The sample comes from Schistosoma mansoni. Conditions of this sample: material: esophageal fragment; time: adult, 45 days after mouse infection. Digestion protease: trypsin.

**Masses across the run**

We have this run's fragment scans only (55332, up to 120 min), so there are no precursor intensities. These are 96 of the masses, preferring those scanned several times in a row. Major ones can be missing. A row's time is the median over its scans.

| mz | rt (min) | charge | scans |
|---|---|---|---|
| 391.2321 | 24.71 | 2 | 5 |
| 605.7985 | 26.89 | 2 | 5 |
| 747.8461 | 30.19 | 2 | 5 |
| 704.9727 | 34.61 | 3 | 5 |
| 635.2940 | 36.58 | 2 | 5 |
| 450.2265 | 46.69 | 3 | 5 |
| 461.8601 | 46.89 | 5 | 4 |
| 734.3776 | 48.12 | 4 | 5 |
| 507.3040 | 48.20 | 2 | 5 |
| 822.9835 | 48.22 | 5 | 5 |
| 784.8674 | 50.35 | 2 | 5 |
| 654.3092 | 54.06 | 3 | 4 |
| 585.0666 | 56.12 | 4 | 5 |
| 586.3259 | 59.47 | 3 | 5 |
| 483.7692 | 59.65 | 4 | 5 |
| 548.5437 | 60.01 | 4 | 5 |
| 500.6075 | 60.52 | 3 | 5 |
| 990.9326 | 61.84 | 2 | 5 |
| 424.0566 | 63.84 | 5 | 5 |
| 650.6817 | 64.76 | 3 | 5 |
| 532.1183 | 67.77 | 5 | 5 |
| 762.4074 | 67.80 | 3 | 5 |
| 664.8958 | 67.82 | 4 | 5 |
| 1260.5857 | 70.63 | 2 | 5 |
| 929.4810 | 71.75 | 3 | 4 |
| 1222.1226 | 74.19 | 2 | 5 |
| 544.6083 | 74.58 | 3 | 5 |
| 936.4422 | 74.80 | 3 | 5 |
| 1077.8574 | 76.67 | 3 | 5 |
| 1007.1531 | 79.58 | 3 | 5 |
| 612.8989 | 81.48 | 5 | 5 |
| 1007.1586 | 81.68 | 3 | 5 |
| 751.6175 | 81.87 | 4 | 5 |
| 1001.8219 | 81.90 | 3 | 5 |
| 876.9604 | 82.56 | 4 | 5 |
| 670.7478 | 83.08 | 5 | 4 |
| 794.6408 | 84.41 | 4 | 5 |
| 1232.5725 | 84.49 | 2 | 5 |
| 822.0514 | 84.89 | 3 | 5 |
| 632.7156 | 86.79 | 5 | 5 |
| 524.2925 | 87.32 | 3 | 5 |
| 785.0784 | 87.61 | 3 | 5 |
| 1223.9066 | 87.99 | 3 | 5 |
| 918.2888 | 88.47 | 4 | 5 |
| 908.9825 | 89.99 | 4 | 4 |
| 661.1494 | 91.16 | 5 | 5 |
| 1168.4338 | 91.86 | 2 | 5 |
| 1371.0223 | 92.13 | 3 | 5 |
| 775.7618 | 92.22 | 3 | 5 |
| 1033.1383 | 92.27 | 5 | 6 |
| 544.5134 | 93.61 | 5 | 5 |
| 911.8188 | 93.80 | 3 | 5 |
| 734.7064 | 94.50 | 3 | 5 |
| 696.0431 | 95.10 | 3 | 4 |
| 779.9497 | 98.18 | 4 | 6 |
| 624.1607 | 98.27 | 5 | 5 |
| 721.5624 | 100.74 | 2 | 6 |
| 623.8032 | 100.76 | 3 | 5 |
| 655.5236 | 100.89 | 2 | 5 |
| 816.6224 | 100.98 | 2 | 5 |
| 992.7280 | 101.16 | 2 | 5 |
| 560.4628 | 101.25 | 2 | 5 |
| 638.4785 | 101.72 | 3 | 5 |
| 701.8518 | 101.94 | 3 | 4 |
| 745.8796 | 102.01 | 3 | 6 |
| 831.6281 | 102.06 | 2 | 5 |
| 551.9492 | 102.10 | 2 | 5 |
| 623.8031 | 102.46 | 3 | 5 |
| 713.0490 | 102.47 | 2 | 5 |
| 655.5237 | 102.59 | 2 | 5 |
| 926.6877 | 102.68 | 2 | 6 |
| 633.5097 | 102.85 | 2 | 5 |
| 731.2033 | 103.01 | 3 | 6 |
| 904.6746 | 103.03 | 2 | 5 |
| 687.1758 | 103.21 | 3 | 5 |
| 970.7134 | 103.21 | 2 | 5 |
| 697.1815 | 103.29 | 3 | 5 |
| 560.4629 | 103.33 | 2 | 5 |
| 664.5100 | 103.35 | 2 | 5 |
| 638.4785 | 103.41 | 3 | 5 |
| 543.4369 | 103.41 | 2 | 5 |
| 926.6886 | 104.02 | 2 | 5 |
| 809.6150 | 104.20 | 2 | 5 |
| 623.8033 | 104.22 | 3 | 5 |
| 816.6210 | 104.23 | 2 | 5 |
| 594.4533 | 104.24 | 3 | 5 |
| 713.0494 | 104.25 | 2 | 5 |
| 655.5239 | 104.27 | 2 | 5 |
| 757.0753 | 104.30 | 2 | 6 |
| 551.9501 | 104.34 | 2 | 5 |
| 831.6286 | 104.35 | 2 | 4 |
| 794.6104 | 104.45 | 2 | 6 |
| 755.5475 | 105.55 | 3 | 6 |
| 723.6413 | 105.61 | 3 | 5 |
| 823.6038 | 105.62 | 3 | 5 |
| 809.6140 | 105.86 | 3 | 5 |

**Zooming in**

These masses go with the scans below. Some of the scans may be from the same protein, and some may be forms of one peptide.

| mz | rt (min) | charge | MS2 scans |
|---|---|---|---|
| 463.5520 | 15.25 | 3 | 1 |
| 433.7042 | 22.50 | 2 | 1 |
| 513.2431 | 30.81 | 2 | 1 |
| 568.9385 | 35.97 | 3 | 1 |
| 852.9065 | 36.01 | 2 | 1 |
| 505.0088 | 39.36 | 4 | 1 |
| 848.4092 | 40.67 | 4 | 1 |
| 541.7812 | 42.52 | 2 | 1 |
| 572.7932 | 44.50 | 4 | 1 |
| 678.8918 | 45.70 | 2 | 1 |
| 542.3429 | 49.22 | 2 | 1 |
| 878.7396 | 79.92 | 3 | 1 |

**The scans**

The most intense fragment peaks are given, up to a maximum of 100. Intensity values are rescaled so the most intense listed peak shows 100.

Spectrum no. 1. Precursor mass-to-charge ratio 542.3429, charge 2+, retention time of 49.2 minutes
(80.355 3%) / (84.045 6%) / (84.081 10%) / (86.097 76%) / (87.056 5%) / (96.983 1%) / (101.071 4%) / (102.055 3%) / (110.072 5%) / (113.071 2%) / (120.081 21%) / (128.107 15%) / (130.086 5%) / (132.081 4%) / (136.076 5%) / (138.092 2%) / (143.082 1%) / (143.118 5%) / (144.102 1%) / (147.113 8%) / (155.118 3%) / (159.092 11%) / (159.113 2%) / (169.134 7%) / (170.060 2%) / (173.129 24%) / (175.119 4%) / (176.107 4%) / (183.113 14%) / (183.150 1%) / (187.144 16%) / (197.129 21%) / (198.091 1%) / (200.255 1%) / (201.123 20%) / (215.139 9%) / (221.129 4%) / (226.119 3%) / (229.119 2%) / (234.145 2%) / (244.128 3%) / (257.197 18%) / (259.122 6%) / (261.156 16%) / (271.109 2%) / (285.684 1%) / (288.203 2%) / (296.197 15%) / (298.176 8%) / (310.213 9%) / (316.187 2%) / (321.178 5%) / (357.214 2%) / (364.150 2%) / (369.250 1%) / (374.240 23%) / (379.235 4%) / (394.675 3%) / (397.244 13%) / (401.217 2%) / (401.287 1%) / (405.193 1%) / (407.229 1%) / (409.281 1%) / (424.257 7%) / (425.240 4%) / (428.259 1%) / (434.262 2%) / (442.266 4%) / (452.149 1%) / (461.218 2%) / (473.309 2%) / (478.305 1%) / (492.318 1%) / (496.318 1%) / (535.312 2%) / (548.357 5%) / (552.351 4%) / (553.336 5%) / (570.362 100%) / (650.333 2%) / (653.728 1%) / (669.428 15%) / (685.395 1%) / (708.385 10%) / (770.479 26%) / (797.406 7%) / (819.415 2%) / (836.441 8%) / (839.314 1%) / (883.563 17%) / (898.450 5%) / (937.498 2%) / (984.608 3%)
Assignment: VTLTVPVINK (99%)
Peaks accounted for:
147.11,y1
261.16,y2
374.24,y3
473.31,y4
570.36,y5
285.68,y5(2+)
669.43,y6
770.48,y7
883.56,y8
984.61,y9
201.12,b2
130.09,y1-NH3
244.13,y2-NH3
357.21,y3-NH3
553.34,y5-NH3
183.11,b2-H2O
296.20,b3-H2O
397.24,b4-H2O
496.32,b5-H2O
173.13,a2
169.13,int. VP-CO
187.14,int. TL-CO
197.13,int. VP
215.14,int. TL
298.18,int. TVP
310.21,int. PVI
316.19,int. TLT
409.28,int. VPVI
424.26,int. PVIN
84.08,K-NH3 immonium
86.10,L/I immonium
87.06,N immonium
Likely co-fragmented peptide: FTQC[+57.0215]FILR/2 at m/z 542.79, with y1 175.12, y2 288.20, y3 401.29, y4 548.36, y5 708.39, y6 836.44, y7 937.50

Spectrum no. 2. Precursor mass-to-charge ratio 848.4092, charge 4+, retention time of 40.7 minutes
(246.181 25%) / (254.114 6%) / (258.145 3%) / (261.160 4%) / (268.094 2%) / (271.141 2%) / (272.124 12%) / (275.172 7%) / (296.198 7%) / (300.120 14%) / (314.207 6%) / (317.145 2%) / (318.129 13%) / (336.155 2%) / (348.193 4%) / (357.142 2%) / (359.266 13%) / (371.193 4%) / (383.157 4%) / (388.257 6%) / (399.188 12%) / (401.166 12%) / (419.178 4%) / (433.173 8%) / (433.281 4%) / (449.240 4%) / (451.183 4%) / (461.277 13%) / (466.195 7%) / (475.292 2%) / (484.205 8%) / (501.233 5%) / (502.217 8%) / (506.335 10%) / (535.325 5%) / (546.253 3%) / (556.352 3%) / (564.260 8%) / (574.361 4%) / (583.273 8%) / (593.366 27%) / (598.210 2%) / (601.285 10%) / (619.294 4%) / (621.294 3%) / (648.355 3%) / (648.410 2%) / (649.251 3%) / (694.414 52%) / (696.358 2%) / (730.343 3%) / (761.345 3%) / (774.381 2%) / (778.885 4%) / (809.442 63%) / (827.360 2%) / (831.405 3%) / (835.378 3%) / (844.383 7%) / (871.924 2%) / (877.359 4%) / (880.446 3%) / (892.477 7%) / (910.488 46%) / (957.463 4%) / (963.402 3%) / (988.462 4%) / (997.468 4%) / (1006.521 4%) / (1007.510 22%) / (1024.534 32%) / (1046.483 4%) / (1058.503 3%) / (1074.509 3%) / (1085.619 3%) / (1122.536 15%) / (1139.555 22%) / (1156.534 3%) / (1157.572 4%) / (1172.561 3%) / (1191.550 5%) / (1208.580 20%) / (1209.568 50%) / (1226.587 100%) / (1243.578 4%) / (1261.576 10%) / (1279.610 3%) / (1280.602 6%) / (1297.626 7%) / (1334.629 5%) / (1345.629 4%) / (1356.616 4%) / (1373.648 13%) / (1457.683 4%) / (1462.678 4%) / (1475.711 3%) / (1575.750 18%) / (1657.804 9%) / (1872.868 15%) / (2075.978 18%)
Assignment: TTSETVLNNNHNHITTTNTASDNTDTSFIVK (99%)
Peaks accounted for:
246.18,y2
359.27,y3
506.34,y4
593.37,y5
694.41,y6
809.44,y7
910.49,y8
1024.53,y9
1139.56,y10
1226.59,y11
1297.63,y12
419.18,b4
619.29,b6
1074.51,b10
1462.68,b13
1575.75,b14
892.48,y8-H2O
1006.52,y9-H2O
1007.51,y9-NH3
1122.54,y10-NH3
1208.58,y11-H2O
1209.57,y11-NH3
1279.61,y12-H2O
1280.60,y12-NH3
272.12,b3-H2O
401.17,b4-H2O
502.22,b5-H2O
601.29,b6-H2O
988.46,b18-NH3(2+)
2075.98,b19-H2O
261.16,int. FI
296.20,int. TVL-H2O
300.12,int. TSE-H2O
314.21,int. TVL
317.15,int. TTN
318.13,int. TSE
336.16,int. TSF
348.19,int. SFI
449.24,int. TSFI
451.18,int. DTSF

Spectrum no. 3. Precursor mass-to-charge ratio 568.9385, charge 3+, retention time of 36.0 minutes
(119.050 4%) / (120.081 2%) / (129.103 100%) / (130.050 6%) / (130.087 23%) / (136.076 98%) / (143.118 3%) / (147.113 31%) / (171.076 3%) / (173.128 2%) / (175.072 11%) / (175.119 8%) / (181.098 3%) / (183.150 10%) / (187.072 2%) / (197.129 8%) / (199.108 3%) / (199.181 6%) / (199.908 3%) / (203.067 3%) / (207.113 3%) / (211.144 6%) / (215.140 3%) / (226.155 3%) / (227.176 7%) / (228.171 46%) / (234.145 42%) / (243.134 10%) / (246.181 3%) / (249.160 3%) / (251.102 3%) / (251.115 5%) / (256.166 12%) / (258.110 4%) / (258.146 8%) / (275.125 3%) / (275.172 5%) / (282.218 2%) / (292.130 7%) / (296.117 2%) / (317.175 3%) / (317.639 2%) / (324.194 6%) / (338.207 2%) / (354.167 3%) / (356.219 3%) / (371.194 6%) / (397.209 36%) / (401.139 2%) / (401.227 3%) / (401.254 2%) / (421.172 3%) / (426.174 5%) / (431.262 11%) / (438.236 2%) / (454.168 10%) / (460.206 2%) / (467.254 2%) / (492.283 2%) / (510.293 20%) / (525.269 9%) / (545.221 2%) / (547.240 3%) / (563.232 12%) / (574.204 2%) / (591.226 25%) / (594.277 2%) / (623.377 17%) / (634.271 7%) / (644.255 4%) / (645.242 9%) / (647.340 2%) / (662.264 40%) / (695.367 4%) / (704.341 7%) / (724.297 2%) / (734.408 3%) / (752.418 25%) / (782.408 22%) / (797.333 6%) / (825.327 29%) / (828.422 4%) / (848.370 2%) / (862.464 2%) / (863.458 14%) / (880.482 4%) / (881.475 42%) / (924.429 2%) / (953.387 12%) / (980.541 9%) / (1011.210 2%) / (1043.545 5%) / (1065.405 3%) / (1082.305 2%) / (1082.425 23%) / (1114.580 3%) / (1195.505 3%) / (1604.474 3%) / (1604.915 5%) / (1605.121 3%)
Assignment: DSNHHAYQELLYSK (99%)
Peaks accounted for:
147.11,y1
234.15,y2
397.21,y3
199.11,y3(2+)
510.29,y4
623.38,y5
752.42,y6
880.48,y7
1043.55,y8
1114.58,y9
203.07,b2
454.17,b4
591.23,b5
296.12,b5(2+)
662.26,b6
825.33,b7
953.39,b8
1082.43,b9
1195.51,b10
129.10,y1-H2O
130.09,y1-NH3
492.28,y4-H2O
734.41,y6-H2O
862.46,y7-H2O
863.46,y7-NH3
574.20,b5-NH3
644.26,b6-H2O
645.24,b6-NH3
1065.41,b9-NH3
175.07,a2
426.17,a4
563.23,a5
634.27,a6
797.33,a7
199.18,int. LL-CO
215.14,int. EL-CO
227.18,int. LL
243.13,int. EL
251.10,int. YS
258.11,int. QE
275.13,int. HH
292.13,int. YQ
338.21,int. ELL-H2O
356.22,int. ELL
371.19,int. QEL
421.17,int. YQE
460.21,int. NHHA
136.08,Y immonium

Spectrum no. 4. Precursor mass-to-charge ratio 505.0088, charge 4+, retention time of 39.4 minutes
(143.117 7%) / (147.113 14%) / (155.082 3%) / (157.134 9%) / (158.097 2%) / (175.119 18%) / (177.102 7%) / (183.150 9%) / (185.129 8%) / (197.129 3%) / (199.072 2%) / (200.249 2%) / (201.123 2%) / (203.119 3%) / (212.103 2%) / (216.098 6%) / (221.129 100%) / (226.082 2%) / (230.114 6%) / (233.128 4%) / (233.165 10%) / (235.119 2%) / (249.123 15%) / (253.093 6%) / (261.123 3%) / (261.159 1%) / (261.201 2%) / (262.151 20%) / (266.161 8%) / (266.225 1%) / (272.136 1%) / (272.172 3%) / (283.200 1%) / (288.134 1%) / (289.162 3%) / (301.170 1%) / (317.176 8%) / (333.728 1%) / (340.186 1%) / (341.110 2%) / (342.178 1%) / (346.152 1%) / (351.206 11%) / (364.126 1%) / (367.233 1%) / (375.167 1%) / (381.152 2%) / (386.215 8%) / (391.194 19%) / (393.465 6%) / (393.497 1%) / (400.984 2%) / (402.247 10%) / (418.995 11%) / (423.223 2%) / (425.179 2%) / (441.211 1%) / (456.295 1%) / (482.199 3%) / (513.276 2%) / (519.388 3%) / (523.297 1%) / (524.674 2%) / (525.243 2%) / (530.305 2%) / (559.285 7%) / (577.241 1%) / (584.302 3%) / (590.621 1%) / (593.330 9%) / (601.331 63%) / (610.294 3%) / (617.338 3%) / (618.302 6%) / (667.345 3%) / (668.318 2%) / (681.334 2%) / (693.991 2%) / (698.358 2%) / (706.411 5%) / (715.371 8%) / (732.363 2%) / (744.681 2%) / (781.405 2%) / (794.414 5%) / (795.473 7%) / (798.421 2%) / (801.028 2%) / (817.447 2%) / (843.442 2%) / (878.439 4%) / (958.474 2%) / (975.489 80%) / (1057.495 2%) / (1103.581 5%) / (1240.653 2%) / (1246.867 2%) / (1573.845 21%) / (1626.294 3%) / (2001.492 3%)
Assignment: TFLATQDHKPYNPIESR (99%)
Peaks accounted for:
175.12,y1
262.15,y2
391.19,y3
601.33,y5
301.17,y5(2+)
715.37,y6
878.44,y7
975.49,y8
1103.58,y9
1240.65,y10
249.12,b2
584.30,y5-NH3
221.13,a2
157.13,int. LA-CO
185.13,int. LA
212.10,int. NP
230.11,int. TQ
233.13,int. PY-CO
233.17,int. FL-CO
253.09,int. DH
261.12,int. PY
261.16,int. FL
266.16,int. HK
340.19,int. PIE
375.17,int. PYN
381.15,int. QDH
482.20,int. TQDH

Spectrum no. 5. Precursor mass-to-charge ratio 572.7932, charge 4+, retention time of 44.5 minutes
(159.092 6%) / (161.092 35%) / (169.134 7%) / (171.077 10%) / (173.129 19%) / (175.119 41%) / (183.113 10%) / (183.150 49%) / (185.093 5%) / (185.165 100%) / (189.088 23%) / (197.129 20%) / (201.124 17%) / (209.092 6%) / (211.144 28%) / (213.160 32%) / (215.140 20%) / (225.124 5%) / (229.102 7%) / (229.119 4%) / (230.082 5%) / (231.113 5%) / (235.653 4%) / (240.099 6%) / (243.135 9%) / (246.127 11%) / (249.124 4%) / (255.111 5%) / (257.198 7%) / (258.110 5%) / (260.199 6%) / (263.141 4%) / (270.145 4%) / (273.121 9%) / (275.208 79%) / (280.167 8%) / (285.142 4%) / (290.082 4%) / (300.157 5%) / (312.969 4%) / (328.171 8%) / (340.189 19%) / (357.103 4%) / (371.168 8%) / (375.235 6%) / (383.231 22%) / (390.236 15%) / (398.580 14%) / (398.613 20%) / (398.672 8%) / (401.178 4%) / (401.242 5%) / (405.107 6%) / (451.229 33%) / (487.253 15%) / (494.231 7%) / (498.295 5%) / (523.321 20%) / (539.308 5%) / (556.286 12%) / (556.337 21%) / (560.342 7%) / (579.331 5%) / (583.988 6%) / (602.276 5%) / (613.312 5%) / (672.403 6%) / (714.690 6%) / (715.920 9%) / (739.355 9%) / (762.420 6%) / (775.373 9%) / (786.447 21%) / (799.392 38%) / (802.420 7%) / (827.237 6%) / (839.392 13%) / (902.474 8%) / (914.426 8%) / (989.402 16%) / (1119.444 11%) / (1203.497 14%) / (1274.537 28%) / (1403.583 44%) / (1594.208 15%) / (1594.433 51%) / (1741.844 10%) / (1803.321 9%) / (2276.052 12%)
Assignment: LVTSPLEAC[+57.0215]EDIREDAVDKK (90%)
Peaks accounted for:
275.21,y2
390.24,y3
560.34,y5
739.36,y12(2+)
839.39,y14(2+)
213.16,b2
401.24,b4
498.30,b5
714.69,b19(3+)
257.20,y2-H2O
383.23,b4-H2O
185.17,a2
340.19,int. PLE
401.18,int. RED
405.11,int. C[+57.0215]ED

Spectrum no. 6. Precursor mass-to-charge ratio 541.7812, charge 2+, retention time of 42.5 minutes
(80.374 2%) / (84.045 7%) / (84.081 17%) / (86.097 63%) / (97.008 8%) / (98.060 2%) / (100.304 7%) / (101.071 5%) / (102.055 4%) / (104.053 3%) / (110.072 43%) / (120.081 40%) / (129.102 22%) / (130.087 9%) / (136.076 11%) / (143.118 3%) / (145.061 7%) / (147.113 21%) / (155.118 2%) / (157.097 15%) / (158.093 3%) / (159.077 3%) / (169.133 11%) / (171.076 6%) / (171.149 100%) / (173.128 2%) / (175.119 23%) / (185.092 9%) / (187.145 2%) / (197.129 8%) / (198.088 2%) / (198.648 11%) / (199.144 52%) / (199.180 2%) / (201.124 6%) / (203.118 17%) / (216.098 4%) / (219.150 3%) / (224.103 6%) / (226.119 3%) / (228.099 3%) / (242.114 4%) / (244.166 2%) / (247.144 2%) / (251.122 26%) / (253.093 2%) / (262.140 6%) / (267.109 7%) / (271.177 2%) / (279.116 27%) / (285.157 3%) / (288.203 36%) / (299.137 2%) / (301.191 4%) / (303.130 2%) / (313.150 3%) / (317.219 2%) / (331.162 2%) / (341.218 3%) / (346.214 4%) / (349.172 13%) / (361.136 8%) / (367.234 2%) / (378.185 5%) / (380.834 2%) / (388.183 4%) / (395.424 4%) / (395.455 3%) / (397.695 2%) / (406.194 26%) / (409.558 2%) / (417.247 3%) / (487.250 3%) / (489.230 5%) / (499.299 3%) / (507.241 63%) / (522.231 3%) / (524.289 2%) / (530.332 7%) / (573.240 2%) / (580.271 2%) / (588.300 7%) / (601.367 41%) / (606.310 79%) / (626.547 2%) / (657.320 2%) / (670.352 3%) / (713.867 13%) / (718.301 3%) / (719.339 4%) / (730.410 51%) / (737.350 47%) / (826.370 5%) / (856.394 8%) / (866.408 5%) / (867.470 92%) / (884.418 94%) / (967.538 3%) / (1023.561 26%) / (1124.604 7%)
Assignment: VVFMVTGSDK (99%)
Peaks accounted for:
147.11,y1
262.14,y2
349.17,y3
406.19,y4
507.24,y5
606.31,y6
737.35,y7
884.42,y8
199.14,b2
346.21,b3
129.10,y1-H2O
130.09,y1-NH3
331.16,y3-H2O
388.18,y4-H2O
489.23,y5-H2O
588.30,y6-H2O
719.34,y7-H2O
866.41,y8-H2O
171.15,a2
145.06,int. GS
159.08,int. TG
173.13,int. VT-CO
201.12,int. VT
219.15,int. VF-CO
247.14,int. VF
251.12,int. FM-CO
279.12,int. FM
361.14,int. TGSD
378.19,int. VFM
84.08,K-NH3 immonium
104.05,M immonium
120.08,F immonium

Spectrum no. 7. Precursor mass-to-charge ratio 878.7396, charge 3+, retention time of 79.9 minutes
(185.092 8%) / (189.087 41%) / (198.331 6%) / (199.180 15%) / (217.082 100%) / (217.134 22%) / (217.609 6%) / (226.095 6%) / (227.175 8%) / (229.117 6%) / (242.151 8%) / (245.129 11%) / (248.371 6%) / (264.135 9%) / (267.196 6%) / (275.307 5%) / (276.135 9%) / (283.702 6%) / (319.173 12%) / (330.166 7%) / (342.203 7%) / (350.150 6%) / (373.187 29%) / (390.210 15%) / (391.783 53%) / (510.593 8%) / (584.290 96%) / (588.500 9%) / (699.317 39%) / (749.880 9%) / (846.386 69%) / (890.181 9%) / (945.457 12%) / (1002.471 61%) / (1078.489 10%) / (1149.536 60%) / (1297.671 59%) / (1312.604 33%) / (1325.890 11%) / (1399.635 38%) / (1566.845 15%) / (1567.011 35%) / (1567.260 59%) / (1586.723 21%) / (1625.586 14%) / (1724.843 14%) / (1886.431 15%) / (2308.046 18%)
Assignment: SELPSPFQYWSYFGVFDGHAGSR (99%)
Peaks accounted for:
319.17,y3
390.21,y4
264.14,y5(2+)
584.29,y6
699.32,y7
846.39,y8
945.46,y9
1002.47,y10
1149.54,y11
1312.60,y12
1399.64,y13
217.08,b2
330.17,b3
373.19,y4-NH3
189.09,a2
185.09,int. PS
217.13,int. PF-CO
245.13,int. PF
276.14,int. FQ
350.15,int. YW

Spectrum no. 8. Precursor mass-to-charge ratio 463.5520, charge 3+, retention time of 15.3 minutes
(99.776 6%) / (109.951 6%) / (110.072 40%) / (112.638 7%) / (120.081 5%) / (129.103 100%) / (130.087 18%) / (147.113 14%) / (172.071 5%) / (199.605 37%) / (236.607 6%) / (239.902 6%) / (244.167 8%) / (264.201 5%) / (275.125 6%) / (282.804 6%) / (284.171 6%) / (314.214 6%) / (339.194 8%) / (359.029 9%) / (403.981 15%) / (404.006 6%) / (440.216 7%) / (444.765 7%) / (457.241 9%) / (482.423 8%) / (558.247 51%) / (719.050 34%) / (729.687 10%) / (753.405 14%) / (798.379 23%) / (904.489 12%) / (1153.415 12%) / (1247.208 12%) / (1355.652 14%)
Assignment: KVDNM[+15.9949]NLC[+57.0215]NHK (90%)
Peaks accounted for:
147.11,y1
284.17,y2
558.25,y4
457.24,b4
129.10,y1-H2O
130.09,y1-NH3
440.22,b4-NH3
110.07,H immonium

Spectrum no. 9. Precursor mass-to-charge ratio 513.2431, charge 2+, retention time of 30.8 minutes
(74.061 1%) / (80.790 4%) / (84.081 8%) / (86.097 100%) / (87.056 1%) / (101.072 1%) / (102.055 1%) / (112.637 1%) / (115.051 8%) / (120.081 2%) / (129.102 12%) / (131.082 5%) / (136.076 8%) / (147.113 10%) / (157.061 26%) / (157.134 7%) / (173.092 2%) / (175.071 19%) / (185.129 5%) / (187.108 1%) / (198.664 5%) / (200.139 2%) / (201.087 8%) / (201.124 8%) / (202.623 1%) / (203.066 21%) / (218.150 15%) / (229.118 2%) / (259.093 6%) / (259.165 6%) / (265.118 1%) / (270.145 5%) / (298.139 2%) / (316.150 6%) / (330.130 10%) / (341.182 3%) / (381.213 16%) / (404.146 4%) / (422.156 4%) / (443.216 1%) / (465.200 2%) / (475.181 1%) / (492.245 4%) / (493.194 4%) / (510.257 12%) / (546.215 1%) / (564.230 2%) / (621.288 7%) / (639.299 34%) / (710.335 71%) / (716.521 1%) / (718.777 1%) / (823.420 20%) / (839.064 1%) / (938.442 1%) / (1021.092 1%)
Assignment: SDLAEEYAK (99%)
Peaks accounted for:
147.11,y1
218.15,y2
381.21,y3
510.26,y4
639.30,y5
710.34,y6
823.42,y7
938.44,y8
203.07,b2
316.15,b3
129.10,y1-H2O
200.14,y2-H2O
201.12,y2-NH3
492.25,y4-H2O
621.29,y5-H2O
298.14,b3-H2O
175.07,a2
157.13,int. LA-CO
173.09,int. AE-CO
185.13,int. LA
201.09,int. AE
229.12,int. DL
259.09,int. EE
330.13,int. AEE
404.15,int. EEY-H2O
422.16,int. EEY
443.22,int. LAEE
493.19,int. AEEY
84.08,K-NH3 immonium
86.10,L/I immonium
102.06,E immonium
136.08,Y immonium

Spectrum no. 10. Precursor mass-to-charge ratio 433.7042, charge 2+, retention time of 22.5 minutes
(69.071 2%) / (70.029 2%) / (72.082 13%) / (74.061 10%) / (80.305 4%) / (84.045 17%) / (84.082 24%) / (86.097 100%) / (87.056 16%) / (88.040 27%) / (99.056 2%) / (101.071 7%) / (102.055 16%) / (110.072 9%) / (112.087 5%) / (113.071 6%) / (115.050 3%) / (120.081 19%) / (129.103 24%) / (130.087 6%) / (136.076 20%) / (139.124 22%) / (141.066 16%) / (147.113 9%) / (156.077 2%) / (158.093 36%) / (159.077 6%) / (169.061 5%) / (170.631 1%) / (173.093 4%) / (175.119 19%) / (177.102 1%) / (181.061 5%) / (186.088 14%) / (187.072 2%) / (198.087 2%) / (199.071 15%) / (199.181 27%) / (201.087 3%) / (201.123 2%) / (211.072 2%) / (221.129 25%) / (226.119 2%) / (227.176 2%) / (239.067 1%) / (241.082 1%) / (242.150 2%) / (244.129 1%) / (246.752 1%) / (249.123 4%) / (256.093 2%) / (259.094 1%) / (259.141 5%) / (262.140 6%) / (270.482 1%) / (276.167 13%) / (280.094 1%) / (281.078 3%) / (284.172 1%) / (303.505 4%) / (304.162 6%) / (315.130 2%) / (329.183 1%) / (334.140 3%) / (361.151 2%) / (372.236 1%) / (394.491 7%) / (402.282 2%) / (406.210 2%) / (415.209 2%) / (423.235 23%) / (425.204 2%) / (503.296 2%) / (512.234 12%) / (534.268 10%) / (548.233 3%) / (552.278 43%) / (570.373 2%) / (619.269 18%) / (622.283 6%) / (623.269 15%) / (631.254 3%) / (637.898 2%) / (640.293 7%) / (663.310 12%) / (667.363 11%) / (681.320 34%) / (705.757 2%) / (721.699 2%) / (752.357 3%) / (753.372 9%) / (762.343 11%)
Assignment: NAEEFTR (99%)
Peaks accounted for:
175.12,y1
276.17,y2
423.24,y3
552.28,y4
681.32,y5
752.36,y6
186.09,b2
315.13,b3
259.14,y2-NH3
406.21,y3-NH3
534.27,y4-H2O
663.31,y5-H2O
169.06,b2-NH3
87.06,a1
158.09,a2
74.06,T immonium
84.05,E-H2O immonium
102.06,E immonium
112.09,R-NH3 immonium
120.08,F immonium

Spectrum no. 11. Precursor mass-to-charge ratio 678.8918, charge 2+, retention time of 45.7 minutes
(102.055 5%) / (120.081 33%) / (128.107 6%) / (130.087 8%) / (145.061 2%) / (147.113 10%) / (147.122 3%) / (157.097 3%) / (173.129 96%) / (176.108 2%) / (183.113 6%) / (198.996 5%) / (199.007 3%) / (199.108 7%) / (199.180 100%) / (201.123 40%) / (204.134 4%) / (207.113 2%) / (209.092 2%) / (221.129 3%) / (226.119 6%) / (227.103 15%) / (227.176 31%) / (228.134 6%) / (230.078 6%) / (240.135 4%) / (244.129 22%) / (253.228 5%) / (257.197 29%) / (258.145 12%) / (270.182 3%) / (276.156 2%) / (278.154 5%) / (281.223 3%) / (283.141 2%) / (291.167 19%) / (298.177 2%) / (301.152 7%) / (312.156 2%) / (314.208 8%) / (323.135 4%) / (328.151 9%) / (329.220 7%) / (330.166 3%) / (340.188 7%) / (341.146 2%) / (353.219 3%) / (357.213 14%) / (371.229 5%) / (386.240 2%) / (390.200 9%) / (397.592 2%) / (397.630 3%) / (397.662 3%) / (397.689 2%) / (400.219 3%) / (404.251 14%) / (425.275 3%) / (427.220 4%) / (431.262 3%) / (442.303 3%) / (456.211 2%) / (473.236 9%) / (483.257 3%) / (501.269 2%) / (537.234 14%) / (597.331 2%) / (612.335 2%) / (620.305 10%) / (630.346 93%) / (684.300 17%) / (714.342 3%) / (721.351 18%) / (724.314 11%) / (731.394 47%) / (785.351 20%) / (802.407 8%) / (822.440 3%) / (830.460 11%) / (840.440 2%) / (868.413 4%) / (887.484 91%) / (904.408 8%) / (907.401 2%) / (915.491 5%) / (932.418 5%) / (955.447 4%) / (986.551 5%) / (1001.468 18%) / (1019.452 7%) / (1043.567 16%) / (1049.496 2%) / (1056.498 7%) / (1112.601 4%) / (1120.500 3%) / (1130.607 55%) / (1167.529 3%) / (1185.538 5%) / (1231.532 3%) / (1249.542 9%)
Assignment: LISGVGVTPEISGK (99%)
Peaks accounted for:
147.11,y1
204.13,y2
291.17,y3
404.25,y4
630.35,y6
731.39,y7
830.46,y8
887.48,y9
986.55,y10
1043.57,y11
1130.61,y12
227.18,b2
314.21,b3
371.23,b4
130.09,y1-NH3
386.24,y4-H2O
612.34,y6-H2O
1112.60,y12-H2O
353.22,b4-H2O
199.18,a2
145.06,int. SG
157.10,int. GV
199.11,int. TP
209.09,int. PE-H2O
226.12,int. SGV-H2O
227.10,int. PE
240.14,int. ISG-H2O
244.13,int. SGV
258.15,int. ISG
298.18,int. VTP
301.15,int. SGVG
312.16,int. EIS-H2O
328.15,int. TPE
330.17,int. EIS
340.19,int. PEI
357.21,int. ISGV
427.22,int. VTPE
102.06,E immonium
Likely co-fragmented peptide: SLLNDNKETSFTFM[+15.9949]NEK/3 at m/z 678.66, with b2 201.12, y2 276.16, y3 390.20, y4 537.23, y5 684.30, y6 785.35, y7 932.42, y8 1019.45, y9 1120.50, y10 1249.54

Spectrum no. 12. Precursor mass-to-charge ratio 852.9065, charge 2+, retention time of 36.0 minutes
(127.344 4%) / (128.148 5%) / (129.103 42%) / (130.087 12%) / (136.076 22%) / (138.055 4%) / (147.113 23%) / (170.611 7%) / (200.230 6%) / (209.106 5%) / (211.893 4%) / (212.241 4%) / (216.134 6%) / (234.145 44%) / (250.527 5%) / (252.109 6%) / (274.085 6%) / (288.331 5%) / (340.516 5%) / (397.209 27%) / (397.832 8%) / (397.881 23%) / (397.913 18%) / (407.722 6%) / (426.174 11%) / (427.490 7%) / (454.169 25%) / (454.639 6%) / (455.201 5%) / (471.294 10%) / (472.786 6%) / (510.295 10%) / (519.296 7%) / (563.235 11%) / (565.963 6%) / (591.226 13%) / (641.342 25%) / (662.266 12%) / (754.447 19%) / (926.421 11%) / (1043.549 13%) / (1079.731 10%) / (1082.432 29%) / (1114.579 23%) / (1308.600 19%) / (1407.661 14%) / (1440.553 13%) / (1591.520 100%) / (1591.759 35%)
Same neutral mass as scan 3, at another charge and at about the same time. Recurring here: scan 3's b6, b9, y1, y2, y3, y4, y8 and y9.
Assignment: DSNHHAYQELLYSK (99%)
Peaks accounted for:
147.11,y1
234.15,y2
397.21,y3
510.30,y4
1043.55,y8
1114.58,y9
454.17,b4
591.23,b5
662.27,b6
1082.43,b9
1308.60,b11
129.10,y1-H2O
130.09,y1-NH3
216.13,y2-H2O
426.17,a4
563.24,a5
136.08,Y immonium

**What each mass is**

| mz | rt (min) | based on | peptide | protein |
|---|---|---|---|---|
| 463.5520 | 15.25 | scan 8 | KVDNM[+15.9949]NLC[+57.0215]NHK | (Dihydro)ceramide Synthase (LAG1) (A0A3Q0KKF1) |
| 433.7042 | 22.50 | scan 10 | NAEEFTR | E2 ubiquitin-conjugating enzyme (G4LXI7) |
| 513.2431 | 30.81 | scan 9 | SDLAEEYAK | E2 ubiquitin-conjugating enzyme (G4LXI7) |
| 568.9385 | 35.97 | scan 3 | DSNHHAYQELLYSK | 6-phosphogluconolactonase (G4LV80) |
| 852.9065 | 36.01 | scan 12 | DSNHHAYQELLYSK | 6-phosphogluconolactonase (G4LV80) |
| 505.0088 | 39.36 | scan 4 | TFLATQDHKPYNPIESR | PPM-type phosphatase domain-containing protein (G4V8G2) |
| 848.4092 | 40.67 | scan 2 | TTSETVLNNNHNHITTTNTASDNTDTSFIVK | (Dihydro)ceramide Synthase (LAG1) (A0A3Q0KKF1) |
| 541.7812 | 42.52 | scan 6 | VVFMVTGSDK | 6-phosphogluconolactonase (G4LV80) |
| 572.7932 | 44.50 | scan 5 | LVTSPLEAC[+57.0215]EDIREDAVDKK | (Dihydro)ceramide Synthase (LAG1) (A0A3Q0KKF1) |
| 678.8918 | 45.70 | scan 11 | LISGVGVTPEISGK | (Dihydro)ceramide Synthase (LAG1) (A0A3Q0KKF1) |
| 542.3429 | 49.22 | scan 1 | VTLTVPVINK | 6-phosphogluconolactonase (G4LV80) |
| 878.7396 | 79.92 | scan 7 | SELPSPFQYWSYFGVFDGHAGSR | PPM-type phosphatase domain-containing protein (G4V8G2) |

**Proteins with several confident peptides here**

- Scans 1, 3, 6 and 12: 3 peptides of 6-phosphogluconolactonase (G4LV80). These scans cover residues 78-91, 176-185 and 189-198 of its 241 residues.
- Scans 2, 5, 8 and 11: 4 peptides of (Dihydro)ceramide Synthase (LAG1) (A0A3Q0KKF1). These scans cover residues 141-154 and 372-432 of its 463 residues.
- Scans 4 and 7: 2 peptides of PPM-type phosphatase domain-containing protein (G4V8G2). These scans cover residues 44-66 and 155-171 of its 380 residues.
- Scans 9 and 10: 2 peptides of E2 ubiquitin-conjugating enzyme (G4LXI7). These scans cover residues 125-133 and 141-147 of its 156 residues.